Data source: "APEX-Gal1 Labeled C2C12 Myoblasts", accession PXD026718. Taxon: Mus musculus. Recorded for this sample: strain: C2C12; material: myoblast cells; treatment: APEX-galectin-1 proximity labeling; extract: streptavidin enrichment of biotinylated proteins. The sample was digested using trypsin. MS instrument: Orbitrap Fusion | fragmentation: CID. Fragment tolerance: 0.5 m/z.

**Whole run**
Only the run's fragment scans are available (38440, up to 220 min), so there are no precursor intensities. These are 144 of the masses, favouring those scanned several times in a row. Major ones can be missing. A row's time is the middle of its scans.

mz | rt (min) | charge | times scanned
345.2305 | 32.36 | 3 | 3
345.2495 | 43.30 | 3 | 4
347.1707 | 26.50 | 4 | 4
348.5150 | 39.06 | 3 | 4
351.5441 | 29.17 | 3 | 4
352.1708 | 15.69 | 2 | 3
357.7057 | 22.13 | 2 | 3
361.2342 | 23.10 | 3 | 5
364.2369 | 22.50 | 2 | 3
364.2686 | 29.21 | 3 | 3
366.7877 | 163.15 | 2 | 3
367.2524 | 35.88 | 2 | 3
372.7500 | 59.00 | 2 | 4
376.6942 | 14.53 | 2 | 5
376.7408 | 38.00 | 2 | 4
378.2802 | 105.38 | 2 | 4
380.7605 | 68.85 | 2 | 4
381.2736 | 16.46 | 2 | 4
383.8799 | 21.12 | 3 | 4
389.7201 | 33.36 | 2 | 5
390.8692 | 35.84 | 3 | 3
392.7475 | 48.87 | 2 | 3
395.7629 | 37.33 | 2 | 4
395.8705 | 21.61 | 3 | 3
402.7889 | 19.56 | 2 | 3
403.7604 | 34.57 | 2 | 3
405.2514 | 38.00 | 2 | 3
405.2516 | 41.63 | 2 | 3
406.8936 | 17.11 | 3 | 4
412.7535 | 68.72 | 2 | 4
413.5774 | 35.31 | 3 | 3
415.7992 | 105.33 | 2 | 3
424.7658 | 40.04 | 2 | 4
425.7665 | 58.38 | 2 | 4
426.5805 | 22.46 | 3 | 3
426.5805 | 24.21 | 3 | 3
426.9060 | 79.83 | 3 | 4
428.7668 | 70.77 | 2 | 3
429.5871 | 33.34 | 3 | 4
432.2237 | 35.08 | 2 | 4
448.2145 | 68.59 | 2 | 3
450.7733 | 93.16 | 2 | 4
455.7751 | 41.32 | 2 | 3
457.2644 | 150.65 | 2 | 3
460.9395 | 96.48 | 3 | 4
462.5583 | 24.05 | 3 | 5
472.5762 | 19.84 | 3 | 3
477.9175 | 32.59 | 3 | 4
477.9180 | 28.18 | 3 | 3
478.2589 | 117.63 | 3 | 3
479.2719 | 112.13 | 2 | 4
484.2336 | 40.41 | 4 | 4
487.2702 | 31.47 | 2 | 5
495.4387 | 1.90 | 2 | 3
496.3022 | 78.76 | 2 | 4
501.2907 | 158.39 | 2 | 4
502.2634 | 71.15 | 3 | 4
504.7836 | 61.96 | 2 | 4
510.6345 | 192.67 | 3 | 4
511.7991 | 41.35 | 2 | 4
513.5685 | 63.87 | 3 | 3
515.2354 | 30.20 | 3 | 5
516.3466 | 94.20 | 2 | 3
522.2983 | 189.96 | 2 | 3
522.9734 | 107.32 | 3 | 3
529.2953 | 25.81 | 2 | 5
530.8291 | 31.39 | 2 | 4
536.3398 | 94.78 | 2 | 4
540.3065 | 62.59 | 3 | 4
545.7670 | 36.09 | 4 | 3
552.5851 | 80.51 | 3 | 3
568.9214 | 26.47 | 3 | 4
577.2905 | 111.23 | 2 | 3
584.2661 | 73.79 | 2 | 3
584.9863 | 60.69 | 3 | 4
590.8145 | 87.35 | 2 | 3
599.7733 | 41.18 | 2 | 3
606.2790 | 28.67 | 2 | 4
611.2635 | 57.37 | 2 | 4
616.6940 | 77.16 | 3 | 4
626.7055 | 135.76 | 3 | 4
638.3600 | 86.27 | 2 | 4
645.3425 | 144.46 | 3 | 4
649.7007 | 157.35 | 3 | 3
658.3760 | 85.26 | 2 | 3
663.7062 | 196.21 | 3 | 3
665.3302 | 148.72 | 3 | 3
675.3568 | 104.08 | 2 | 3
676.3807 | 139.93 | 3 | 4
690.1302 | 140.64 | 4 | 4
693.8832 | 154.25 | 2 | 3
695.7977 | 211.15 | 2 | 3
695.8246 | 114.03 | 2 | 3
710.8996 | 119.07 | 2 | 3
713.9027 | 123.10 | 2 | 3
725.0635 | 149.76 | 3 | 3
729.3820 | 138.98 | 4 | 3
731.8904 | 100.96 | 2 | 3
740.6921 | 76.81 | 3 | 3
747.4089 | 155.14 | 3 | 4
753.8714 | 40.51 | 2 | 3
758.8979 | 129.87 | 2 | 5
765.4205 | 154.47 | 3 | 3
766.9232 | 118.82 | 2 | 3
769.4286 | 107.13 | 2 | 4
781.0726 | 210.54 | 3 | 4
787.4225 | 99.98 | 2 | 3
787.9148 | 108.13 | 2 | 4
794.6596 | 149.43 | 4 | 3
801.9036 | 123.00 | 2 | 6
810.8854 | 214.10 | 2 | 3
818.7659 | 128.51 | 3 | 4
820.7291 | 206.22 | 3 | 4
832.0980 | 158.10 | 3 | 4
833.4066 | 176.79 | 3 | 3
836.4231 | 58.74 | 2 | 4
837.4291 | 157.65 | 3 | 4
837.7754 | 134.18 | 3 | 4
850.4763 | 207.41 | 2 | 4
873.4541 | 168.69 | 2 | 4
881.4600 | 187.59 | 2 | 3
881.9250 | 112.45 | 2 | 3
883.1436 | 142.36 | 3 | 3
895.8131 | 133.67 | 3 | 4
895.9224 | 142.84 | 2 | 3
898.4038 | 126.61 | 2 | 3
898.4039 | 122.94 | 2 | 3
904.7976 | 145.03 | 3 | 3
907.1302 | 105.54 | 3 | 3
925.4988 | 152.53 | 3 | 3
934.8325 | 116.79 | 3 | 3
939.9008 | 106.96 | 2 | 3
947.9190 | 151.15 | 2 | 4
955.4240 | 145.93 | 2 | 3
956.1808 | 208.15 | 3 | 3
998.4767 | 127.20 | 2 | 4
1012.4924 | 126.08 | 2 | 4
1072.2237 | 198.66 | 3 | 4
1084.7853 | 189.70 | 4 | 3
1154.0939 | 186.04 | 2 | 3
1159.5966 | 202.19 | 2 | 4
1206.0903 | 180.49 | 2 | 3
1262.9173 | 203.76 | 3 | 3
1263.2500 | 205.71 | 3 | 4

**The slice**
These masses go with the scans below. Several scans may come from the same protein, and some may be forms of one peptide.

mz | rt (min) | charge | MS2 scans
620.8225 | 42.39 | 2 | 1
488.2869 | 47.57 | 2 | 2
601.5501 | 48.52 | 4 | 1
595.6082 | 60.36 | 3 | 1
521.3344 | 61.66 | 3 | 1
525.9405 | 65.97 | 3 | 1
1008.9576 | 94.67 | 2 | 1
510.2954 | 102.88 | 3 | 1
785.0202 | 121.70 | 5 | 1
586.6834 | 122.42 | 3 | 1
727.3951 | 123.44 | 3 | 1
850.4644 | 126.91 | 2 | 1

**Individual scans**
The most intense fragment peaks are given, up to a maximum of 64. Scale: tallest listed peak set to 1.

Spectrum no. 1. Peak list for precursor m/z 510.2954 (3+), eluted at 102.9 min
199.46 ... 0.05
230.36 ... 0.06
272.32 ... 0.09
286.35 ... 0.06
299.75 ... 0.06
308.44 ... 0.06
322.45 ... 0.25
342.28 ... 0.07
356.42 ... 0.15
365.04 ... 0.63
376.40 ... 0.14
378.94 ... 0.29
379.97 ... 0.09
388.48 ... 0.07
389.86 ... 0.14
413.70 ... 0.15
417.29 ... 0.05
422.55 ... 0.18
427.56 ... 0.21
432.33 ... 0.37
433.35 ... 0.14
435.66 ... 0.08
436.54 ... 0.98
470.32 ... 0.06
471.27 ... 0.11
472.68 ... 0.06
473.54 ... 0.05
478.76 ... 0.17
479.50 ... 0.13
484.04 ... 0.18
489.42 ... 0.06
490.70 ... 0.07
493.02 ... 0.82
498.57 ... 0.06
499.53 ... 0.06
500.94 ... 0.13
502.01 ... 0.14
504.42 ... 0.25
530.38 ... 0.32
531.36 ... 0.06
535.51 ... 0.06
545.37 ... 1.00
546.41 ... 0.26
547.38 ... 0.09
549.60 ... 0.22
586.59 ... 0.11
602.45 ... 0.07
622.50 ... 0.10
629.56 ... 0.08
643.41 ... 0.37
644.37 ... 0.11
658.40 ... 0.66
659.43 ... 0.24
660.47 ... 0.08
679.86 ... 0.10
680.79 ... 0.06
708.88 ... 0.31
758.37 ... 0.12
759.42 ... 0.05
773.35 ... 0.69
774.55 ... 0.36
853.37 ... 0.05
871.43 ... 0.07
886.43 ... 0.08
Best hit: IGDK[TMT6plex]LDIIC[Carbamidomethyl]PR
Confidence: 99%
Protein: Ephrin-B1 (Efnb1, P52795)
Fragment annotation:
199.46 ... 0.05 <n/a>
230.36 ... 0.06 <n/a>
272.32 ... 0.09 <y2>
286.35 ... 0.06 <b3>
299.75 ... 0.06 <n/a>
308.44 ... 0.06 <n/a>
322.45 ... 0.25 <b4²⁺>
342.28 ... 0.07 <n/a>
356.42 ... 0.15 <n/a>
365.04 ... 0.63 <n/a>
376.40 ... 0.14 <n/a>
378.94 ... 0.29 <b5²⁺>
379.97 ... 0.09 <n/a>
388.48 ... 0.07 <n/a>
389.86 ... 0.14 <n/a>
413.70 ... 0.15 <n/a>
417.29 ... 0.05 <n/a>
422.55 ... 0.18 <n/a>
427.56 ... 0.21 <n/a>
432.33 ... 0.37 <y3>
433.35 ... 0.14 <y3+i>
435.66 ... 0.08 <n/a>
436.54 ... 0.98 <b6²⁺>
470.32 ... 0.06 <n/a>
471.27 ... 0.11 <n/a>
472.68 ... 0.06 <n/a>
473.54 ... 0.05 <n/a>
478.76 ... 0.17 <n/a>
479.50 ... 0.13 <n/a>
484.04 ... 0.18 <b7-H2O²⁺>
489.42 ... 0.06 <n/a>
490.70 ... 0.07 <n/a>
493.02 ... 0.82 <b7²⁺>
498.57 ... 0.06 <n/a>
499.53 ... 0.06 <n/a>
500.94 ... 0.13 <n/a>
502.01 ... 0.14 <n/a>
504.42 ... 0.25 <prec-H2O³⁺>
530.38 ... 0.32 <n/a>
531.36 ... 0.06 <n/a>
535.51 ... 0.06 <n/a>
545.37 ... 1.00 <y4>
546.41 ... 0.26 <y4+i>
547.38 ... 0.09 <n/a>
549.60 ... 0.22 <b8²⁺>
586.59 ... 0.11 <n/a>
602.45 ... 0.07 <n/a>
622.50 ... 0.10 <y8²⁺>
629.56 ... 0.08 <b9²⁺>
643.41 ... 0.37 <b4>
644.37 ... 0.11 <b4+i>
658.40 ... 0.66 <y5>
659.43 ... 0.24 <y5+i>
660.47 ... 0.08 <n/a>
679.86 ... 0.10 <y9²⁺>
680.79 ... 0.06 <n/a>
708.88 ... 0.31 <y10²⁺>
758.37 ... 0.12 <n/a>
759.42 ... 0.05 <n/a>
773.35 ... 0.69 <y6>
774.55 ... 0.36 <n/a>
853.37 ... 0.05 <n/a>
871.43 ... 0.07 <b6>
886.43 ... 0.08 <y7>

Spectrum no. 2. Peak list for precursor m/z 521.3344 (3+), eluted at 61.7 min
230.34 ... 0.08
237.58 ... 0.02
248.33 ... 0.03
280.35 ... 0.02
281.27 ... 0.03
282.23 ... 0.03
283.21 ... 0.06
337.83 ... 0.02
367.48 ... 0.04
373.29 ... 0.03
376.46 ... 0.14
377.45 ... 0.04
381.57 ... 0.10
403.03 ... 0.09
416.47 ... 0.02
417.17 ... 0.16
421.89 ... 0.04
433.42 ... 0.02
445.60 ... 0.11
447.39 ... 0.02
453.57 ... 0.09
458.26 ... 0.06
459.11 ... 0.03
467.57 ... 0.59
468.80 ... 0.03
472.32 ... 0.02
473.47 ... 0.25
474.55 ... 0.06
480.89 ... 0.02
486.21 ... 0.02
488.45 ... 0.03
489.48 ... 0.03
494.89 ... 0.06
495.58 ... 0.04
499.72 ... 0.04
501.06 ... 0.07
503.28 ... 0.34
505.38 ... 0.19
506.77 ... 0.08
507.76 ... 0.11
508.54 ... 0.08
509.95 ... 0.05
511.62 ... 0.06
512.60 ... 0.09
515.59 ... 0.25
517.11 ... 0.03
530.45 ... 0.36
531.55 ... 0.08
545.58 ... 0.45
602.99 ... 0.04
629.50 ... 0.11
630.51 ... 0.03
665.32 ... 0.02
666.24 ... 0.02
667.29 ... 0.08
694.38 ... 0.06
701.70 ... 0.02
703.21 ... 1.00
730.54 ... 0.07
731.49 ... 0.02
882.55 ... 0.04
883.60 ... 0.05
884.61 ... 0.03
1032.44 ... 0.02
Best hit: [TMT6plex]-K[TMT6plex]SSATVGPK[TMT6plex]
Confidence: 99%
Protein: Histone H2AX (H2ax, P27661)
Fragment annotation:
230.34 ... 0.08 <n/a>
237.58 ... 0.02 <n/a>
248.33 ... 0.03 <n/a>
280.35 ... 0.02 <n/a>
281.27 ... 0.03 <n/a>
282.23 ... 0.03 <n/a>
283.21 ... 0.06 <n/a>
337.83 ... 0.02 <b2²⁺>
367.48 ... 0.04 <n/a>
373.29 ... 0.03 <n/a>
376.46 ... 0.14 <y1>
377.45 ... 0.04 <y1+i>
381.57 ... 0.10 <b3²⁺>
403.03 ... 0.09 <n/a>
416.47 ... 0.02 <n/a>
417.17 ... 0.16 <b4²⁺>
421.89 ... 0.04 <n/a>
433.42 ... 0.02 <n/a>
445.60 ... 0.11 <n/a>
447.39 ... 0.02 <n/a>
453.57 ... 0.09 <n/a>
458.26 ... 0.06 <n/a>
459.11 ... 0.03 <n/a>
467.57 ... 0.59 <b5²⁺>
468.80 ... 0.03 <n/a>
472.32 ... 0.02 <n/a>
473.47 ... 0.25 <y2>
474.55 ... 0.06 <y2+i>
480.89 ... 0.02 <n/a>
486.21 ... 0.02 <n/a>
488.45 ... 0.03 <y8²⁺>
489.48 ... 0.03 <n/a>
494.89 ... 0.06 <n/a>
495.58 ... 0.04 <n/a>
499.72 ... 0.04 <n/a>
501.06 ... 0.07 <n/a>
503.28 ... 0.34 <n/a>
505.38 ... 0.19 <n/a>
506.77 ... 0.08 <n/a>
507.76 ... 0.11 <n/a>
508.54 ... 0.08 <n/a>
509.95 ... 0.05 <n/a>
511.62 ... 0.06 <n/a>
512.60 ... 0.09 <n/a>
515.59 ... 0.25 <prec-H2O³⁺>
517.11 ... 0.03 <b6²⁺>
530.45 ... 0.36 <y3>
531.55 ... 0.08 <y3+i>
545.58 ... 0.45 <b7²⁺>
602.99 ... 0.04 <n/a>
629.50 ... 0.11 <y4>
630.51 ... 0.03 <y4+i>
665.32 ... 0.02 <n/a>
666.24 ... 0.02 <n/a>
667.29 ... 0.08 <n/a>
694.38 ... 0.06 <n/a>
701.70 ... 0.02 <n/a>
703.21 ... 1.00 <n/a>
730.54 ... 0.07 <y5>
731.49 ... 0.02 <y5+i>
882.55 ... 0.04 <n/a>
883.60 ... 0.05 <n/a>
884.61 ... 0.03 <n/a>
1032.44 ... 0.02 <n/a>

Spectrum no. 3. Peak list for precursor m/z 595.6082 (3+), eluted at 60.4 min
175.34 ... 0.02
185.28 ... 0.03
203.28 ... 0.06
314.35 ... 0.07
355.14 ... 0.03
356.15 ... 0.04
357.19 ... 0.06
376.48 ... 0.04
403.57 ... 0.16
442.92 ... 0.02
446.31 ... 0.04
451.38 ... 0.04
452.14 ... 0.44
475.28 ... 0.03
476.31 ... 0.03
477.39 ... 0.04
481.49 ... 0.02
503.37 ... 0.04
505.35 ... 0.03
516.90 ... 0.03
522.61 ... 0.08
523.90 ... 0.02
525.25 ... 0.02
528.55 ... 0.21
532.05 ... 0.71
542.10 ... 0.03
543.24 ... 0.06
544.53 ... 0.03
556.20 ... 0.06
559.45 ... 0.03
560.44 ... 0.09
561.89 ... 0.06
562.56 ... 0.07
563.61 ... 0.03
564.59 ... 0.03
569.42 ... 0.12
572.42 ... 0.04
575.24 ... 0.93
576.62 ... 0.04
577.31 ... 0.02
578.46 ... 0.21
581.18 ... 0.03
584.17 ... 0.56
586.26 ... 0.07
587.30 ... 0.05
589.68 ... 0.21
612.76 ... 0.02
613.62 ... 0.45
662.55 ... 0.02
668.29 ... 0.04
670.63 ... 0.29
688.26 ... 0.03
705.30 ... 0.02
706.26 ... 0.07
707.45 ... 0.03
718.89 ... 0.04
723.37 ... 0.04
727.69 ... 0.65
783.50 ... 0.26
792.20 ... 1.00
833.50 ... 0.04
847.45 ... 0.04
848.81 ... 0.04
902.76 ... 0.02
Best hit: TTENNYC[Carbamidomethyl]PHYEK[TMT6plex]
Confidence: 99%
Protein: Ephrin-B1 (Efnb1, P52795)
Fragment annotation:
175.34 ... 0.02 <n/a>
185.28 ... 0.03 <n/a>
203.28 ... 0.06 <n/a>
314.35 ... 0.07 <n/a>
355.14 ... 0.03 <n/a>
356.15 ... 0.04 <n/a>
357.19 ... 0.06 <n/a>
376.48 ... 0.04 <n/a>
403.57 ... 0.16 <y4²⁺ or y7-H2O³⁺>
442.92 ... 0.02 <n/a>
446.31 ... 0.04 <b4>
451.38 ... 0.04 <n/a>
452.14 ... 0.44 <y5²⁺>
475.28 ... 0.03 <n/a>
476.31 ... 0.03 <n/a>
477.39 ... 0.04 <n/a>
481.49 ... 0.02 <n/a>
503.37 ... 0.04 <n/a>
505.35 ... 0.03 <y2>
516.90 ... 0.03 <n/a>
522.61 ... 0.08 <n/a>
523.90 ... 0.02 <n/a>
525.25 ... 0.02 <n/a>
528.55 ... 0.21 <y10³⁺>
532.05 ... 0.71 <y6²⁺>
542.10 ... 0.03 <n/a>
543.24 ... 0.06 <n/a>
544.53 ... 0.03 <n/a>
556.20 ... 0.06 <n/a>
559.45 ... 0.03 <n/a>
560.44 ... 0.09 <b5>
561.89 ... 0.06 <n/a>
562.56 ... 0.07 <n/a>
563.61 ... 0.03 <n/a>
564.59 ... 0.03 <n/a>
569.42 ... 0.12 <n/a>
572.42 ... 0.04 <n/a>
575.24 ... 0.93 <n/a>
576.62 ... 0.04 <n/a>
577.31 ... 0.02 <n/a>
578.46 ... 0.21 <n/a>
581.18 ... 0.03 <n/a>
584.17 ... 0.56 <n/a>
586.26 ... 0.07 <n/a>
587.30 ... 0.05 <n/a>
589.68 ... 0.21 <prec-H2O³⁺>
612.76 ... 0.02 <n/a>
613.62 ... 0.45 <y7²⁺>
662.55 ... 0.02 <n/a>
668.29 ... 0.04 <y3>
670.63 ... 0.29 <y8²⁺>
688.26 ... 0.03 <n/a>
705.30 ... 0.02 <n/a>
706.26 ... 0.07 <n/a>
707.45 ... 0.03 <n/a>
718.89 ... 0.04 <n/a>
723.37 ... 0.04 <b6>
727.69 ... 0.65 <y9²⁺>
783.50 ... 0.26 <n/a>
792.20 ... 1.00 <y10²⁺>
833.50 ... 0.04 <n/a>
847.45 ... 0.04 <n/a>
848.81 ... 0.04 <n/a>
902.76 ... 0.02 <n/a>

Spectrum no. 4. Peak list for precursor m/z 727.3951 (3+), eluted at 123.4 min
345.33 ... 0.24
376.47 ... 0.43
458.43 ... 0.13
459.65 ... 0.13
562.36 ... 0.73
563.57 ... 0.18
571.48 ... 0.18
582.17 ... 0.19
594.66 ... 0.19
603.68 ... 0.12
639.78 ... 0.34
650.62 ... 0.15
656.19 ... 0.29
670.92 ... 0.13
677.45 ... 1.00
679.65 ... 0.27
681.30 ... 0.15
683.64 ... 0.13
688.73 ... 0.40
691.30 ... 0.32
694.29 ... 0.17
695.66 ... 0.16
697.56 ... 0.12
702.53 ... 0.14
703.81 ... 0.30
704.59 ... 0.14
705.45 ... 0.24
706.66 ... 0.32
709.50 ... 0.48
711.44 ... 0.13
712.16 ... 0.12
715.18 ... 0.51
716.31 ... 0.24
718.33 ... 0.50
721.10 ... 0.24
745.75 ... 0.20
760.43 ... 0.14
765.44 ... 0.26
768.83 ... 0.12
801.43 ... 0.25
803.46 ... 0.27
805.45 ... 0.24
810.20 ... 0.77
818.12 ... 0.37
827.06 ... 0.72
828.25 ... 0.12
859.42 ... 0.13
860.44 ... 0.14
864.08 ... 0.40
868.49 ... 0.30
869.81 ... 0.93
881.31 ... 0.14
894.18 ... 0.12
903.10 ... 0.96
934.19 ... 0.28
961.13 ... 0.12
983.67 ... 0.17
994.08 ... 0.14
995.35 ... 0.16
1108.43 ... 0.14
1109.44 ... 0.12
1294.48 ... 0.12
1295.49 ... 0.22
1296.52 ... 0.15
Best hit: LTVMTDLEDK[TMT6plex]NEWK[TMT6plex]
Confidence: 99%
Protein: Vesicular integral-membrane protein VIP36 (Lman2, Q9DBH5)
Fragment annotation:
345.33 ... 0.24 <n/a>
376.47 ... 0.43 <y1>
458.43 ... 0.13 <n/a>
459.65 ... 0.13 <n/a>
562.36 ... 0.73 <y2>
563.57 ... 0.18 <n/a>
571.48 ... 0.18 <n/a>
582.17 ... 0.19 <n/a>
594.66 ... 0.19 <n/a>
603.68 ... 0.12 <n/a>
639.78 ... 0.34 <n/a>
650.62 ... 0.15 <n/a>
656.19 ... 0.29 <y12³⁺>
670.92 ... 0.13 <n/a>
677.45 ... 1.00 <n/a>
679.65 ... 0.27 <n/a>
681.30 ... 0.15 <n/a>
683.64 ... 0.13 <n/a>
688.73 ... 0.40 <b10²⁺>
691.30 ... 0.32 <y3>
694.29 ... 0.17 <n/a>
695.66 ... 0.16 <n/a>
697.56 ... 0.12 <n/a>
702.53 ... 0.14 <n/a>
703.81 ... 0.30 <y7²⁺>
704.59 ... 0.14 <n/a>
705.45 ... 0.24 <n/a>
706.66 ... 0.32 <n/a>
709.50 ... 0.48 <n/a>
711.44 ... 0.13 <n/a>
712.16 ... 0.12 <n/a>
715.18 ... 0.51 <n/a>
716.31 ... 0.24 <n/a>
718.33 ... 0.50 <n/a>
721.10 ... 0.24 <n/a>
745.75 ... 0.20 <b11²⁺>
760.43 ... 0.14 <y8²⁺>
765.44 ... 0.26 <n/a>
768.83 ... 0.12 <n/a>
801.43 ... 0.25 <n/a>
803.46 ... 0.27 <n/a>
805.45 ... 0.24 <y4>
810.20 ... 0.77 <b12²⁺>
818.12 ... 0.37 <y9²⁺>
827.06 ... 0.72 <n/a>
828.25 ... 0.12 <n/a>
859.42 ... 0.13 <n/a>
860.44 ... 0.14 <n/a>
864.08 ... 0.40 <n/a>
868.49 ... 0.30 <y10²⁺>
869.81 ... 0.93 <n/a>
881.31 ... 0.14 <n/a>
894.18 ... 0.12 <n/a>
903.10 ... 0.96 <b13²⁺>
934.19 ... 0.28 <y11²⁺>
961.13 ... 0.12 <n/a>
983.67 ... 0.17 <y12²⁺>
994.08 ... 0.14 <n/a>
995.35 ... 0.16 <n/a>
1108.43 ... 0.14 <n/a>
1109.44 ... 0.12 <n/a>
1294.48 ... 0.12 <n/a>
1295.49 ... 0.22 <n/a>
1296.52 ... 0.15 <n/a>

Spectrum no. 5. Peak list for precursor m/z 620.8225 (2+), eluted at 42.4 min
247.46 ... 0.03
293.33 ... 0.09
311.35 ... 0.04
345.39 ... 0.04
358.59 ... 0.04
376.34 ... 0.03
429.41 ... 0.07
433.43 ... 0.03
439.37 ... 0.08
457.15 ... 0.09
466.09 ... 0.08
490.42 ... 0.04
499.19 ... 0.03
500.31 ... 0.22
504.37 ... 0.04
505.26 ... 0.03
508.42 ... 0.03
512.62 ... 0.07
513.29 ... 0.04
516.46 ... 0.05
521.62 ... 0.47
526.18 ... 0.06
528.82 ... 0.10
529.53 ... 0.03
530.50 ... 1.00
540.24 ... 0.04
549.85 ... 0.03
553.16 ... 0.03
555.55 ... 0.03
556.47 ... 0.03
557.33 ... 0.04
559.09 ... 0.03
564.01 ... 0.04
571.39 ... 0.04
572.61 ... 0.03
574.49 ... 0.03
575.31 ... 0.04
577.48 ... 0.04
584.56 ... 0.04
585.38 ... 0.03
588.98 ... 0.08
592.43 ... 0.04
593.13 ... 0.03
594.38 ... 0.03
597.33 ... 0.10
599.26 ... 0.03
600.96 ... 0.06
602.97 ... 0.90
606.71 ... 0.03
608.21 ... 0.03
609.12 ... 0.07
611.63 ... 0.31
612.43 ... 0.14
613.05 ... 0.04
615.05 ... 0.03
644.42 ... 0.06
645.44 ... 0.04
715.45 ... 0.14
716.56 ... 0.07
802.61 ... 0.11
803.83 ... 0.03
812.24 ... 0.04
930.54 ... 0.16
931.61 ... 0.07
Best hit: K[TMT6plex]ASQASQEY
Confidence: 85%
Protein: Histone H2AX (H2ax, P27661)
Fragment annotation:
247.46 ... 0.03 <n/a>
293.33 ... 0.09 <y2-H2O>
311.35 ... 0.04 <n/a>
345.39 ... 0.04 <n/a>
358.59 ... 0.04 <n/a>
376.34 ... 0.03 <n/a>
429.41 ... 0.07 <b2>
433.43 ... 0.03 <n/a>
439.37 ... 0.08 <y3>
457.15 ... 0.09 <n/a>
466.09 ... 0.08 <b7²⁺>
490.42 ... 0.04 <n/a>
499.19 ... 0.03 <n/a>
500.31 ... 0.22 <n/a>
504.37 ... 0.04 <n/a>
505.26 ... 0.03 <n/a>
508.42 ... 0.03 <n/a>
512.62 ... 0.07 <n/a>
513.29 ... 0.04 <n/a>
516.46 ... 0.05 <b3>
521.62 ... 0.47 <n/a>
526.18 ... 0.06 <n/a>
528.82 ... 0.10 <n/a>
529.53 ... 0.03 <n/a>
530.50 ... 1.00 <b8²⁺>
540.24 ... 0.04 <n/a>
549.85 ... 0.03 <n/a>
553.16 ... 0.03 <n/a>
555.55 ... 0.03 <n/a>
556.47 ... 0.03 <n/a>
557.33 ... 0.04 <n/a>
559.09 ... 0.03 <n/a>
564.01 ... 0.04 <n/a>
571.39 ... 0.04 <n/a>
572.61 ... 0.03 <n/a>
574.49 ... 0.03 <n/a>
575.31 ... 0.04 <n/a>
577.48 ... 0.04 <n/a>
584.56 ... 0.04 <n/a>
585.38 ... 0.03 <n/a>
588.98 ... 0.08 <n/a>
592.43 ... 0.04 <n/a>
593.13 ... 0.03 <n/a>
594.38 ... 0.03 <n/a>
597.33 ... 0.10 <y5>
599.26 ... 0.03 <n/a>
600.96 ... 0.06 <n/a>
602.97 ... 0.90 <n/a>
606.71 ... 0.03 <n/a>
608.21 ... 0.03 <n/a>
609.12 ... 0.07 <n/a>
611.63 ... 0.31 <prec-H2O²⁺>
612.43 ... 0.14 <n/a>
613.05 ... 0.04 <n/a>
615.05 ... 0.03 <n/a>
644.42 ... 0.06 <b4>
645.44 ... 0.04 <n/a>
715.45 ... 0.14 <b5>
716.56 ... 0.07 <b5+i>
802.61 ... 0.11 <b6>
803.83 ... 0.03 <n/a>
812.24 ... 0.04 <n/a>
930.54 ... 0.16 <b7>
931.61 ... 0.07 <b7+i>

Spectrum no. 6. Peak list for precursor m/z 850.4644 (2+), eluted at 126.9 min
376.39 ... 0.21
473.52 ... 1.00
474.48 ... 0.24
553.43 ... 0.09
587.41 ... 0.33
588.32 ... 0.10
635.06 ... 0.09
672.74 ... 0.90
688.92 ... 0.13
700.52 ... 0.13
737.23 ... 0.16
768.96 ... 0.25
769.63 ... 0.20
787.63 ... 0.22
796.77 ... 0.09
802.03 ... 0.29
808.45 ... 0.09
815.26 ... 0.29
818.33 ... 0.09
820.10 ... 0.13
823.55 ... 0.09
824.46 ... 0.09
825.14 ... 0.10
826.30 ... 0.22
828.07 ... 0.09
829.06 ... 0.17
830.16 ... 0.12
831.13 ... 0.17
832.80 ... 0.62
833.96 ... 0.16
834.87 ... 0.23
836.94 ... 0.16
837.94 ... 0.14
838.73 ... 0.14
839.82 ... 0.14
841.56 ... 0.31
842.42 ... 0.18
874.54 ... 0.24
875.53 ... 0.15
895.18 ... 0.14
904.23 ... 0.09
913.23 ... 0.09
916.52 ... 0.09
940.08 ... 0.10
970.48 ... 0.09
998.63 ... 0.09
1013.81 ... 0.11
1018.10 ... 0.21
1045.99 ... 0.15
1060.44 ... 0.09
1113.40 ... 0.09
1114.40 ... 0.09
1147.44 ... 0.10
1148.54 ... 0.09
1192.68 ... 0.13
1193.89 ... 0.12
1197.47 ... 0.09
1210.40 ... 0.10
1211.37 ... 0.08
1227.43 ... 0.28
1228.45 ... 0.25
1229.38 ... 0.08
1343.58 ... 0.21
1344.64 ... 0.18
Best hit: NLEPVSWSSLNPK[TMT6plex]
Confidence: 99%
Protein: Ephrin-B1 (Efnb1, P52795)
Fragment annotation:
376.39 ... 0.21 <y1>
473.52 ... 1.00 <y2>
474.48 ... 0.24 <y2+i>
553.43 ... 0.09 <b5>
587.41 ... 0.33 <y3>
588.32 ... 0.10 <y3+i>
635.06 ... 0.09 <n/a>
672.74 ... 0.90 <y10²⁺>
688.92 ... 0.13 <n/a>
700.52 ... 0.13 <y4>
737.23 ... 0.16 <n/a>
768.96 ... 0.25 <n/a>
769.63 ... 0.20 <n/a>
787.63 ... 0.22 <y5>
796.77 ... 0.09 <n/a>
802.03 ... 0.29 <n/a>
808.45 ... 0.09 <b7-H2O>
815.26 ... 0.29 <n/a>
818.33 ... 0.09 <n/a>
820.10 ... 0.13 <n/a>
823.55 ... 0.09 <n/a>
824.46 ... 0.09 <n/a>
825.14 ... 0.10 <n/a>
826.30 ... 0.22 <b7>
828.07 ... 0.09 <n/a>
829.06 ... 0.17 <n/a>
830.16 ... 0.12 <n/a>
831.13 ... 0.17 <n/a>
832.80 ... 0.62 <n/a>
833.96 ... 0.16 <n/a>
834.87 ... 0.23 <n/a>
836.94 ... 0.16 <n/a>
837.94 ... 0.14 <n/a>
838.73 ... 0.14 <n/a>
839.82 ... 0.14 <n/a>
841.56 ... 0.31 <prec-H2O²⁺>
842.42 ... 0.18 <n/a>
874.54 ... 0.24 <y6>
875.53 ... 0.15 <y6+i>
895.18 ... 0.14 <n/a>
904.23 ... 0.09 <n/a>
913.23 ... 0.09 <n/a>
916.52 ... 0.09 <n/a>
940.08 ... 0.10 <n/a>
970.48 ... 0.09 <n/a>
998.63 ... 0.09 <n/a>
1013.81 ... 0.11 <n/a>
1018.10 ... 0.21 <n/a>
1045.99 ... 0.15 <n/a>
1060.44 ... 0.09 <y7>
1113.40 ... 0.09 <b10>
1114.40 ... 0.09 <n/a>
1147.44 ... 0.10 <n/a>
1148.54 ... 0.09 <n/a>
1192.68 ... 0.13 <n/a>
1193.89 ... 0.12 <n/a>
1197.47 ... 0.09 <n/a>
1210.40 ... 0.10 <n/a>
1211.37 ... 0.08 <n/a>
1227.43 ... 0.28 <b11>
1228.45 ... 0.25 <b11+i>
1229.38 ... 0.08 <n/a>
1343.58 ... 0.21 <y10>
1344.64 ... 0.18 <y10+i>

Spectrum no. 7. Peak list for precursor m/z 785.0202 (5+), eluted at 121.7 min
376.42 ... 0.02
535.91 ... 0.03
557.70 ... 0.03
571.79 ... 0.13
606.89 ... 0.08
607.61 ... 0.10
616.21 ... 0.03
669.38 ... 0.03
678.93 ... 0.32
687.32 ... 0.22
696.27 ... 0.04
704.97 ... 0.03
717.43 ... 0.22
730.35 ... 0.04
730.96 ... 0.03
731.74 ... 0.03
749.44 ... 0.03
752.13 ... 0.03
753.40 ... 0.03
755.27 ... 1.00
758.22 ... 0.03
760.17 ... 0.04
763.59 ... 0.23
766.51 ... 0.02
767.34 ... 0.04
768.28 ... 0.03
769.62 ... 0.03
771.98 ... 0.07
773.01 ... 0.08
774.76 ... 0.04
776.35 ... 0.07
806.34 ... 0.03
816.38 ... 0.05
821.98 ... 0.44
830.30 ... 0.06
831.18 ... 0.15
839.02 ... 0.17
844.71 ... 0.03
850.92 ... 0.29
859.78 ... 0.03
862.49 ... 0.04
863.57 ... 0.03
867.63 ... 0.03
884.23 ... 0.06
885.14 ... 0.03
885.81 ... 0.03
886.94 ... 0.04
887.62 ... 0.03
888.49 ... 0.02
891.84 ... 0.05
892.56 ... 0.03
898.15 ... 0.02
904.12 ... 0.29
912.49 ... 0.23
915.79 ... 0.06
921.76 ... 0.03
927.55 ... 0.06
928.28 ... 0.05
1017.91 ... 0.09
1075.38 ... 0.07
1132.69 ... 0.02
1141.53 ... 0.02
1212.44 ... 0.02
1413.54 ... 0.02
Best hit: LYLVRPEQAAAC[Carbamidomethyl]STVLDPNVLVTC[Carbamidomethyl]NK[TMT6plex]PHQEIR
Confidence: 90%
Protein: Ephrin-B1 (Efnb1, P52795)
Fragment annotation:
376.42 ... 0.02 <n/a>
535.91 ... 0.03 <n/a>
557.70 ... 0.03 <n/a>
571.79 ... 0.13 <b10²⁺>
606.89 ... 0.08 <b11²⁺>
607.61 ... 0.10 <n/a>
616.21 ... 0.03 <n/a>
669.38 ... 0.03 <n/a>
678.93 ... 0.32 <n/a>
687.32 ... 0.22 <b12²⁺>
696.27 ... 0.04 <n/a>
704.97 ... 0.03 <n/a>
717.43 ... 0.22 <y16³⁺>
730.35 ... 0.04 <n/a>
730.96 ... 0.03 <n/a>
731.74 ... 0.03 <n/a>
749.44 ... 0.03 <n/a>
752.13 ... 0.03 <n/a>
753.40 ... 0.03 <n/a>
755.27 ... 1.00 <n/a>
758.22 ... 0.03 <n/a>
760.17 ... 0.04 <n/a>
763.59 ... 0.23 <n/a>
766.51 ... 0.02 <n/a>
767.34 ... 0.04 <n/a>
768.28 ... 0.03 <n/a>
769.62 ... 0.03 <n/a>
771.98 ... 0.07 <n/a>
773.01 ... 0.08 <n/a>
774.76 ... 0.04 <n/a>
776.35 ... 0.07 <n/a>
806.34 ... 0.03 <n/a>
816.38 ... 0.05 <n/a>
821.98 ... 0.44 <n/a>
830.30 ... 0.06 <n/a>
831.18 ... 0.15 <n/a>
839.02 ... 0.17 <n/a>
844.71 ... 0.03 <n/a>
850.92 ... 0.29 <y20³⁺>
859.78 ... 0.03 <n/a>
862.49 ... 0.04 <n/a>
863.57 ... 0.03 <n/a>
867.63 ... 0.03 <n/a>
884.23 ... 0.06 <n/a>
885.14 ... 0.03 <n/a>
885.81 ... 0.03 <n/a>
886.94 ... 0.04 <b16²⁺>
887.62 ... 0.03 <n/a>
888.49 ... 0.02 <n/a>
891.84 ... 0.05 <n/a>
892.56 ... 0.03 <n/a>
898.15 ... 0.02 <n/a>
904.12 ... 0.29 <y21³⁺>
912.49 ... 0.23 <y13²⁺>
915.79 ... 0.06 <n/a>
921.76 ... 0.03 <n/a>
927.55 ... 0.06 <n/a>
928.28 ... 0.05 <n/a>
1017.91 ... 0.09 <y25³⁺ or y15²⁺>
1075.38 ... 0.07 <n/a>
1132.69 ... 0.02 <n/a>
1141.53 ... 0.02 <b10>
1212.44 ... 0.02 <n/a>
1413.54 ... 0.02 <n/a>

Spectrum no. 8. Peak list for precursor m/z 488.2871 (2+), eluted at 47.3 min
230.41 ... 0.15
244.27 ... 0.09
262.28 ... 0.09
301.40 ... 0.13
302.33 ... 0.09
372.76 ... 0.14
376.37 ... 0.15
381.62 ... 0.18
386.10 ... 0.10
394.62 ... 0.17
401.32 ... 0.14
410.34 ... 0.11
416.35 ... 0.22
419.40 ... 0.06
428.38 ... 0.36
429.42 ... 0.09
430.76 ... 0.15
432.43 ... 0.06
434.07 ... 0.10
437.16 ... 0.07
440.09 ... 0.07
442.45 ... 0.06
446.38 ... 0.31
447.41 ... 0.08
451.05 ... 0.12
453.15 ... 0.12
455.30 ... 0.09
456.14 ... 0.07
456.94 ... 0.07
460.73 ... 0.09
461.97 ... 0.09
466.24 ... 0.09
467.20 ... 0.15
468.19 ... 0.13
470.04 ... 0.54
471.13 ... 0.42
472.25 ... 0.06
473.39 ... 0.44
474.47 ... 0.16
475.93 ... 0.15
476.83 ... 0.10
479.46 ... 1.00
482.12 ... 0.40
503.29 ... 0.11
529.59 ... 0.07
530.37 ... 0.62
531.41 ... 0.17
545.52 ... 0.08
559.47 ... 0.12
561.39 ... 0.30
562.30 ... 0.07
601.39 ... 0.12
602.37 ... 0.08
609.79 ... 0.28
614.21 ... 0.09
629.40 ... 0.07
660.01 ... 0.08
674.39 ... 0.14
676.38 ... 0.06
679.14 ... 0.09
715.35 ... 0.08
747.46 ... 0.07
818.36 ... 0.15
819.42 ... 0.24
Compared with scan 2, this peptide measures about 586.42 Da lighter. The peaks in common include that scan's y1, y2, y3 and y4.
Best hit: SSATVGPK[TMT6plex]
Confidence: 98%
Protein: Histone H2AX (H2ax, P27661)
Fragment annotation:
230.41 ... 0.15 <n/a>
244.27 ... 0.09 <n/a>
262.28 ... 0.09 <n/a>
301.40 ... 0.13 <n/a>
302.33 ... 0.09 <n/a>
372.76 ... 0.14 <n/a>
376.37 ... 0.15 <y1>
381.62 ... 0.18 <n/a>
386.10 ... 0.10 <n/a>
394.62 ... 0.17 <n/a>
401.32 ... 0.14 <y6²⁺>
410.34 ... 0.11 <n/a>
416.35 ... 0.22 <n/a>
419.40 ... 0.06 <n/a>
428.38 ... 0.36 <n/a>
429.42 ... 0.09 <n/a>
430.76 ... 0.15 <n/a>
432.43 ... 0.06 <n/a>
434.07 ... 0.10 <n/a>
437.16 ... 0.07 <n/a>
440.09 ... 0.07 <n/a>
442.45 ... 0.06 <n/a>
446.38 ... 0.31 <b5>
447.41 ... 0.08 <b5+i>
451.05 ... 0.12 <n/a>
453.15 ... 0.12 <n/a>
455.30 ... 0.09 <y2-H2O>
456.14 ... 0.07 <n/a>
456.94 ... 0.07 <n/a>
460.73 ... 0.09 <n/a>
461.97 ... 0.09 <n/a>
466.24 ... 0.09 <n/a>
467.20 ... 0.15 <n/a>
468.19 ... 0.13 <n/a>
470.04 ... 0.54 <n/a>
471.13 ... 0.42 <n/a>
472.25 ... 0.06 <n/a>
473.39 ... 0.44 <y2>
474.47 ... 0.16 <y2+i>
475.93 ... 0.15 <n/a>
476.83 ... 0.10 <n/a>
479.46 ... 1.00 <prec-H2O²⁺>
482.12 ... 0.40 <n/a>
503.29 ... 0.11 <b6>
529.59 ... 0.07 <n/a>
530.37 ... 0.62 <y3>
531.41 ... 0.17 <y3+i>
545.52 ... 0.08 <n/a>
559.47 ... 0.12 <n/a>
561.39 ... 0.30 <n/a>
562.30 ... 0.07 <n/a>
601.39 ... 0.12 <n/a>
602.37 ... 0.08 <n/a>
609.79 ... 0.28 <n/a>
614.21 ... 0.09 <n/a>
629.40 ... 0.07 <y4>
660.01 ... 0.08 <n/a>
674.39 ... 0.14 <n/a>
676.38 ... 0.06 <n/a>
679.14 ... 0.09 <n/a>
715.35 ... 0.08 <n/a>
747.46 ... 0.07 <n/a>
818.36 ... 0.15 <n/a>
819.42 ... 0.24 <n/a>

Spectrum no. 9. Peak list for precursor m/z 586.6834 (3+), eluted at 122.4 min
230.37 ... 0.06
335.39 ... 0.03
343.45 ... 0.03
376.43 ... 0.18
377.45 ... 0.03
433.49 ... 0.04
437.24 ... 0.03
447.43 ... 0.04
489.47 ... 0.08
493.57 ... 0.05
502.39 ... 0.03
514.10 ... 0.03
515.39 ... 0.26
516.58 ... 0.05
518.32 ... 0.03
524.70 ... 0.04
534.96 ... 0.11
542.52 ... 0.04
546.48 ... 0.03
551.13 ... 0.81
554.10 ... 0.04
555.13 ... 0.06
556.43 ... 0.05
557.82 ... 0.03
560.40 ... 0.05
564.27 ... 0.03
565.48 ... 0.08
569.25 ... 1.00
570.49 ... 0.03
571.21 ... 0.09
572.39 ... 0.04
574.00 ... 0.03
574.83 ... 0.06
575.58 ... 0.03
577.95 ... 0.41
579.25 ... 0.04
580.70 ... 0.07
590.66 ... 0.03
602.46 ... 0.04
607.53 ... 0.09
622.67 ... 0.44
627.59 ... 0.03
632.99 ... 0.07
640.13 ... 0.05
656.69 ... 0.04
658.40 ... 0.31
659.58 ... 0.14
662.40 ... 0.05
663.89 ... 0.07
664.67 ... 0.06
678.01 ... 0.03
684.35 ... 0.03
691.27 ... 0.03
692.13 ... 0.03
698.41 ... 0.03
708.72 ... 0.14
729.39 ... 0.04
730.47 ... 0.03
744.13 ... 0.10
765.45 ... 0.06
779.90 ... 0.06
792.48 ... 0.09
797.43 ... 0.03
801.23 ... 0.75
Relative to scan 1, this peptide measures about 229.16 Da heavier. Shared peaks include scan 1's y5, y8²⁺ and y10²⁺. Shifted by that mass, divided by the ion's charge: scan 1's b3 to 515.39, b6²⁺ to 551.13, b7²⁺ to 607.53, b9²⁺ to 744.13.
Best hit: [TMT6plex]-IGDK[TMT6plex]LDIIC[Carbamidomethyl]PR
Confidence: 98%
Protein: Ephrin-B1 (Efnb1, P52795)
Fragment annotation:
230.37 ... 0.06 <n/a>
335.39 ... 0.03 <n/a>
343.45 ... 0.03 <n/a>
376.43 ... 0.18 <n/a>
377.45 ... 0.03 <n/a>
433.49 ... 0.04 <n/a>
437.24 ... 0.03 <n/a>
447.43 ... 0.04 <n/a>
489.47 ... 0.08 <n/a>
493.57 ... 0.05 <n/a>
502.39 ... 0.03 <n/a>
514.10 ... 0.03 <n/a>
515.39 ... 0.26 <b3>
516.58 ... 0.05 <b3+i>
518.32 ... 0.03 <n/a>
524.70 ... 0.04 <n/a>
534.96 ... 0.11 <n/a>
542.52 ... 0.04 <n/a>
546.48 ... 0.03 <n/a>
551.13 ... 0.81 <b6²⁺>
554.10 ... 0.04 <n/a>
555.13 ... 0.06 <n/a>
556.43 ... 0.05 <n/a>
557.82 ... 0.03 <n/a>
560.40 ... 0.05 <n/a>
564.27 ... 0.03 <n/a>
565.48 ... 0.08 <n/a>
569.25 ... 1.00 <n/a>
570.49 ... 0.03 <n/a>
571.21 ... 0.09 <n/a>
572.39 ... 0.04 <n/a>
574.00 ... 0.03 <n/a>
574.83 ... 0.06 <n/a>
575.58 ... 0.03 <n/a>
577.95 ... 0.41 <n/a>
579.25 ... 0.04 <n/a>
580.70 ... 0.07 <n/a>
590.66 ... 0.03 <n/a>
602.46 ... 0.04 <n/a>
607.53 ... 0.09 <b7²⁺>
622.67 ... 0.44 <y8²⁺>
627.59 ... 0.03 <n/a>
632.99 ... 0.07 <n/a>
640.13 ... 0.05 <n/a>
656.69 ... 0.04 <n/a>
658.40 ... 0.31 <y5>
659.58 ... 0.14 <y5+i>
662.40 ... 0.05 <n/a>
663.89 ... 0.07 <n/a>
664.67 ... 0.06 <n/a>
678.01 ... 0.03 <n/a>
684.35 ... 0.03 <n/a>
691.27 ... 0.03 <n/a>
692.13 ... 0.03 <n/a>
698.41 ... 0.03 <n/a>
708.72 ... 0.14 <y10²⁺>
729.39 ... 0.04 <n/a>
730.47 ... 0.03 <n/a>
744.13 ... 0.10 <b9²⁺>
765.45 ... 0.06 <n/a>
779.90 ... 0.06 <n/a>
792.48 ... 0.09 <b10²⁺>
797.43 ... 0.03 <n/a>
801.23 ... 0.75 <n/a>

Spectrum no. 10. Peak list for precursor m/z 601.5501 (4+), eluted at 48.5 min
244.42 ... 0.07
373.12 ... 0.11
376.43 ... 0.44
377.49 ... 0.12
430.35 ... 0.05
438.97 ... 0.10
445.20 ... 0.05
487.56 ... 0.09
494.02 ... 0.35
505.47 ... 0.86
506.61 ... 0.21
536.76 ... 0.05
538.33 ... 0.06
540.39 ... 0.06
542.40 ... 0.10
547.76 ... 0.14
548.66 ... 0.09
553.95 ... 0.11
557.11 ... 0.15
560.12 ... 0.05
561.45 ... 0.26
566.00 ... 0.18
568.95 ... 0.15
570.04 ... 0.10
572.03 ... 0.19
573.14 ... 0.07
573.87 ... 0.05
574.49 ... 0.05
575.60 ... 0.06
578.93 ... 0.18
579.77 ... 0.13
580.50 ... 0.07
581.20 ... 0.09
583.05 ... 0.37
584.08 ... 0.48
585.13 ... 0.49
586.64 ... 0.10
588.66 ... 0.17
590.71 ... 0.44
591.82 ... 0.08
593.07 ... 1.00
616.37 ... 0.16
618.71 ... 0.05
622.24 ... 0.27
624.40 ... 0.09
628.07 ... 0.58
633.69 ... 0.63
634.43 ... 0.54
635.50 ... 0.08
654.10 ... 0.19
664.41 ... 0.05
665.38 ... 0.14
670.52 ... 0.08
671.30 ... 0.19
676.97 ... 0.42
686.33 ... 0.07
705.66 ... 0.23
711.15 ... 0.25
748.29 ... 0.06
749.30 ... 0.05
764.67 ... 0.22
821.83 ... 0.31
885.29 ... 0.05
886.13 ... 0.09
Best hit: GSQGDSDGK[TMT6plex]HETVNQEEK[TMT6plex]
Confidence: 99%
Protein: Ephrin-B1 (Efnb1, P52795)
Fragment annotation:
244.42 ... 0.07 <n/a>
373.12 ... 0.11 <n/a>
376.43 ... 0.44 <y1>
377.49 ... 0.12 <y1+i>
430.35 ... 0.05 <n/a>
438.97 ... 0.10 <y5²⁺>
445.20 ... 0.05 <b5>
487.56 ... 0.09 <n/a>
494.02 ... 0.35 <n/a>
505.47 ... 0.86 <y2>
506.61 ... 0.21 <y2+i>
536.76 ... 0.05 <n/a>
538.33 ... 0.06 <n/a>
540.39 ... 0.06 <n/a>
542.40 ... 0.10 <n/a>
547.76 ... 0.14 <n/a>
548.66 ... 0.09 <n/a>
553.95 ... 0.11 <n/a>
557.11 ... 0.15 <n/a>
560.12 ... 0.05 <n/a>
561.45 ... 0.26 <n/a>
566.00 ... 0.18 <n/a>
568.95 ... 0.15 <n/a>
570.04 ... 0.10 <n/a>
572.03 ... 0.19 <n/a>
573.14 ... 0.07 <n/a>
573.87 ... 0.05 <n/a>
574.49 ... 0.05 <n/a>
575.60 ... 0.06 <n/a>
578.93 ... 0.18 <n/a>
579.77 ... 0.13 <n/a>
580.50 ... 0.07 <n/a>
581.20 ... 0.09 <n/a>
583.05 ... 0.37 <n/a>
584.08 ... 0.48 <n/a>
585.13 ... 0.49 <n/a>
586.64 ... 0.10 <y11³⁺>
588.66 ... 0.17 <n/a>
590.71 ... 0.44 <n/a>
591.82 ... 0.08 <n/a>
593.07 ... 1.00 <n/a>
616.37 ... 0.16 <y3-H2O>
618.71 ... 0.05 <n/a>
622.24 ... 0.27 <n/a>
624.40 ... 0.09 <n/a>
628.07 ... 0.58 <n/a>
633.69 ... 0.63 <n/a>
634.43 ... 0.54 <y3>
635.50 ... 0.08 <y3+i>
654.10 ... 0.19 <y13³⁺>
664.41 ... 0.05 <b11²⁺>
665.38 ... 0.14 <n/a>
670.52 ... 0.08 <n/a>
671.30 ... 0.19 <n/a>
676.97 ... 0.42 <b17³⁺>
686.33 ... 0.07 <n/a>
705.66 ... 0.23 <n/a>
711.15 ... 0.25 <n/a>
748.29 ... 0.06 <n/a>
749.30 ... 0.05 <n/a>
764.67 ... 0.22 <b13²⁺>
821.83 ... 0.31 <b14²⁺>
885.29 ... 0.05 <n/a>
886.13 ... 0.09 <n/a>

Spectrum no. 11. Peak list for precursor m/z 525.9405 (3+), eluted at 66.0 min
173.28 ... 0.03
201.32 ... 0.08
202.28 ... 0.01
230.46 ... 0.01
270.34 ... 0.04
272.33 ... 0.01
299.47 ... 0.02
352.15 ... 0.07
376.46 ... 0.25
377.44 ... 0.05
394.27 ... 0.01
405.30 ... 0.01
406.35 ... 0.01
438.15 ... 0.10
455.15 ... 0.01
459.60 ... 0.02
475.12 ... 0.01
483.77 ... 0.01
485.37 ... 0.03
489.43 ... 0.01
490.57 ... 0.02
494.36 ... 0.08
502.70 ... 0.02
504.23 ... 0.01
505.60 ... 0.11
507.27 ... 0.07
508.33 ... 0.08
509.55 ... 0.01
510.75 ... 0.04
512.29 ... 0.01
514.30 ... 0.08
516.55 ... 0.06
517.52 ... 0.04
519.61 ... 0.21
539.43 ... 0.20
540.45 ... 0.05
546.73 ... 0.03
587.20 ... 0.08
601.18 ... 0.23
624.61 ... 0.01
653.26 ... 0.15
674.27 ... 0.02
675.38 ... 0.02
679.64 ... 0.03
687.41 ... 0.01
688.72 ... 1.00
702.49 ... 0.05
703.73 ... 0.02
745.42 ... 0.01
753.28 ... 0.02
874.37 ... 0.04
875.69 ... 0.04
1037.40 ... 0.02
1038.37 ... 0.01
Best hit: AEAGRPYEYYK[TMT6plex]
Confidence: 99%
Protein: Ephrin-B1 (Efnb1, P52795)
Fragment annotation:
173.28 ... 0.03 <a2>
201.32 ... 0.08 <b2>
202.28 ... 0.01 <n/a>
230.46 ... 0.01 <n/a>
270.34 ... 0.04 <y2²⁺>
272.33 ... 0.01 <n/a>
299.47 ... 0.02 <n/a>
352.15 ... 0.07 <n/a>
376.46 ... 0.25 <y1>
377.44 ... 0.05 <y1+i>
394.27 ... 0.01 <n/a>
405.30 ... 0.01 <n/a>
406.35 ... 0.01 <n/a>
438.15 ... 0.10 <b8²⁺>
455.15 ... 0.01 <n/a>
459.60 ... 0.02 <y9³⁺>
475.12 ... 0.01 <n/a>
483.77 ... 0.01 <n/a>
485.37 ... 0.03 <b5>
489.43 ... 0.01 <n/a>
490.57 ... 0.02 <n/a>
494.36 ... 0.08 <n/a>
502.70 ... 0.02 <n/a>
504.23 ... 0.01 <n/a>
505.60 ... 0.11 <n/a>
507.27 ... 0.07 <n/a>
508.33 ... 0.08 <n/a>
509.55 ... 0.01 <n/a>
510.75 ... 0.04 <n/a>
512.29 ... 0.01 <n/a>
514.30 ... 0.08 <n/a>
516.55 ... 0.06 <n/a>
517.52 ... 0.04 <n/a>
519.61 ... 0.21 <b9²⁺>
539.43 ... 0.20 <y2>
540.45 ... 0.05 <y2+i>
546.73 ... 0.03 <n/a>
587.20 ... 0.08 <n/a>
601.18 ... 0.23 <b10²⁺>
624.61 ... 0.01 <n/a>
653.26 ... 0.15 <y8²⁺>
674.27 ... 0.02 <n/a>
675.38 ... 0.02 <n/a>
679.64 ... 0.03 <n/a>
687.41 ... 0.01 <n/a>
688.72 ... 1.00 <y9²⁺>
702.49 ... 0.05 <y3>
703.73 ... 0.02 <n/a>
745.42 ... 0.01 <n/a>
753.28 ... 0.02 <n/a>
874.37 ... 0.04 <b8>
875.69 ... 0.04 <n/a>
1037.40 ... 0.02 <b9>
1038.37 ... 0.01 <b9+i>

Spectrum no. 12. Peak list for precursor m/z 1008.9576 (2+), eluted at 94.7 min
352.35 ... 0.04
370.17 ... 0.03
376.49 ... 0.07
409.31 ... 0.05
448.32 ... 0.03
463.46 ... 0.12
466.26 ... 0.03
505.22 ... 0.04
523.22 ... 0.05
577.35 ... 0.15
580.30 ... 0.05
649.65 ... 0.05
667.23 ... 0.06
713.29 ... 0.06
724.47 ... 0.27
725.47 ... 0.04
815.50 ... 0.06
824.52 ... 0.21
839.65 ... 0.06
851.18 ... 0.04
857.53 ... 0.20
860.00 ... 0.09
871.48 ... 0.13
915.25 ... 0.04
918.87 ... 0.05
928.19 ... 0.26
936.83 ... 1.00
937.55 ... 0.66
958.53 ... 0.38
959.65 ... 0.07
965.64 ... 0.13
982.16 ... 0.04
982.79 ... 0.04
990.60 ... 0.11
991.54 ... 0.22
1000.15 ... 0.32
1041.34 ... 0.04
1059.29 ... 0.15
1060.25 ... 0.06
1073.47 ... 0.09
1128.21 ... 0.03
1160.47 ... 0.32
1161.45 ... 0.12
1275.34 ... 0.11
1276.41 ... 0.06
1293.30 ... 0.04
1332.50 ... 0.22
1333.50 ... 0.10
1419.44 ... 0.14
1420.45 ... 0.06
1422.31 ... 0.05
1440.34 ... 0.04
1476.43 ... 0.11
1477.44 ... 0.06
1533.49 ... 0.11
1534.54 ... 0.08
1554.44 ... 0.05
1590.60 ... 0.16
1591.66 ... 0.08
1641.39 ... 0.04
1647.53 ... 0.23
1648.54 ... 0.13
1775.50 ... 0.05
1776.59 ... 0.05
Best hit: SGPGAGGGGSGDSDSFFNSK[TMT6plex]
Confidence: 99%
Protein: Ephrin-B1 (Efnb1, P52795)
Fragment annotation:
352.35 ... 0.04 <n/a>
370.17 ... 0.03 <b5>
376.49 ... 0.07 <n/a>
409.31 ... 0.05 <n/a>
448.32 ... 0.03 <n/a>
463.46 ... 0.12 <y2>
466.26 ... 0.03 <b7-H2O>
505.22 ... 0.04 <n/a>
523.22 ... 0.05 <b8-H2O>
577.35 ... 0.15 <y3>
580.30 ... 0.05 <b9-H2O>
649.65 ... 0.05 <n/a>
667.23 ... 0.06 <b10-H2O>
713.29 ... 0.06 <n/a>
724.47 ... 0.27 <y4>
725.47 ... 0.04 <y4+i>
815.50 ... 0.06 <n/a>
824.52 ... 0.21 <y15²⁺>
839.65 ... 0.06 <n/a>
851.18 ... 0.04 <n/a>
857.53 ... 0.20 <n/a>
860.00 ... 0.09 <y16²⁺>
871.48 ... 0.13 <y5>
915.25 ... 0.04 <n/a>
918.87 ... 0.05 <n/a>
928.19 ... 0.26 <n/a>
936.83 ... 1.00 <y18²⁺>
937.55 ... 0.66 <n/a>
958.53 ... 0.38 <y6>
959.65 ... 0.07 <y6+i>
965.64 ... 0.13 <y19²⁺>
982.16 ... 0.04 <n/a>
982.79 ... 0.04 <n/a>
990.60 ... 0.11 <n/a>
991.54 ... 0.22 <n/a>
1000.15 ... 0.32 <prec-H2O²⁺>
1041.34 ... 0.04 <b14-H2O>
1059.29 ... 0.15 <b14>
1060.25 ... 0.06 <b14+i>
1073.47 ... 0.09 <y7>
1128.21 ... 0.03 <b15-H2O>
1160.47 ... 0.32 <y8>
1161.45 ... 0.12 <y8+i>
1275.34 ... 0.11 <b16-H2O or y9>
1276.41 ... 0.06 <n/a>
1293.30 ... 0.04 <b16>
1332.50 ... 0.22 <y10>
1333.50 ... 0.10 <y10+i>
1419.44 ... 0.14 <y11>
1420.45 ... 0.06 <y11+i>
1422.31 ... 0.05 <b17-H2O>
1440.34 ... 0.04 <b17>
1476.43 ... 0.11 <y12>
1477.44 ... 0.06 <y12+i>
1533.49 ... 0.11 <y13>
1534.54 ... 0.08 <y13+i>
1554.44 ... 0.05 <b18>
1590.60 ... 0.16 <y14>
1591.66 ... 0.08 <y14+i>
1641.39 ... 0.04 <b19>
1647.53 ... 0.23 <y15>
1648.54 ... 0.13 <y15+i>
1775.50 ... 0.05 <y17>
1776.59 ... 0.05 <y17+i>

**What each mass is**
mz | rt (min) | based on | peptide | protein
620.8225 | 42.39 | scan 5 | K[TMT6plex]ASQASQEY | H2ax
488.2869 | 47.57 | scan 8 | SSATVGPK[TMT6plex] | H2ax
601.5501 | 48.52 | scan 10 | GSQGDSDGK[TMT6plex]HETVNQEEK[TMT6plex] | Efnb1
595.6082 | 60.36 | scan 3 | TTENNYC[Carbamidomethyl]PHYEK[TMT6plex] | Efnb1
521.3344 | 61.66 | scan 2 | [TMT6plex]-K[TMT6plex]SSATVGPK[TMT6plex] | H2ax
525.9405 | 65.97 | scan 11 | AEAGRPYEYYK[TMT6plex] | Efnb1
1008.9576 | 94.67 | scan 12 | SGPGAGGGGSGDSDSFFNSK[TMT6plex] | Efnb1
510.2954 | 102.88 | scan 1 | IGDK[TMT6plex]LDIIC[Carbamidomethyl]PR | Efnb1
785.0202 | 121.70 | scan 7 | LYLVRPEQAAAC[Carbamidomethyl]STVLDPNVLVTC[Carbamidomethyl]NK[TMT6plex]PHQEIR | Efnb1
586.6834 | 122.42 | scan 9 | [TMT6plex]-IGDK[TMT6plex]LDIIC[Carbamidomethyl]PR | Efnb1
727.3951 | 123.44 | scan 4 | LTVMTDLEDK[TMT6plex]NEWK[TMT6plex] | Lman2
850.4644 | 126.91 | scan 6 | NLEPVSWSSLNPK[TMT6plex] | Efnb1

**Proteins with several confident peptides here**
- Scans 1, 3, 6, 7, 9, 10, 11 and 12: 7 peptides of Ephrin-B1 (Efnb1, P52795). These scans cover residues 31-43, 56-109, 199-236 and 307-318 of its 345 residues.
- Scans 2, 5 and 8: 3 peptides of Histone H2AX (H2ax, P27661). These scans cover residues 120-128 and 135-143 of its 143 residues.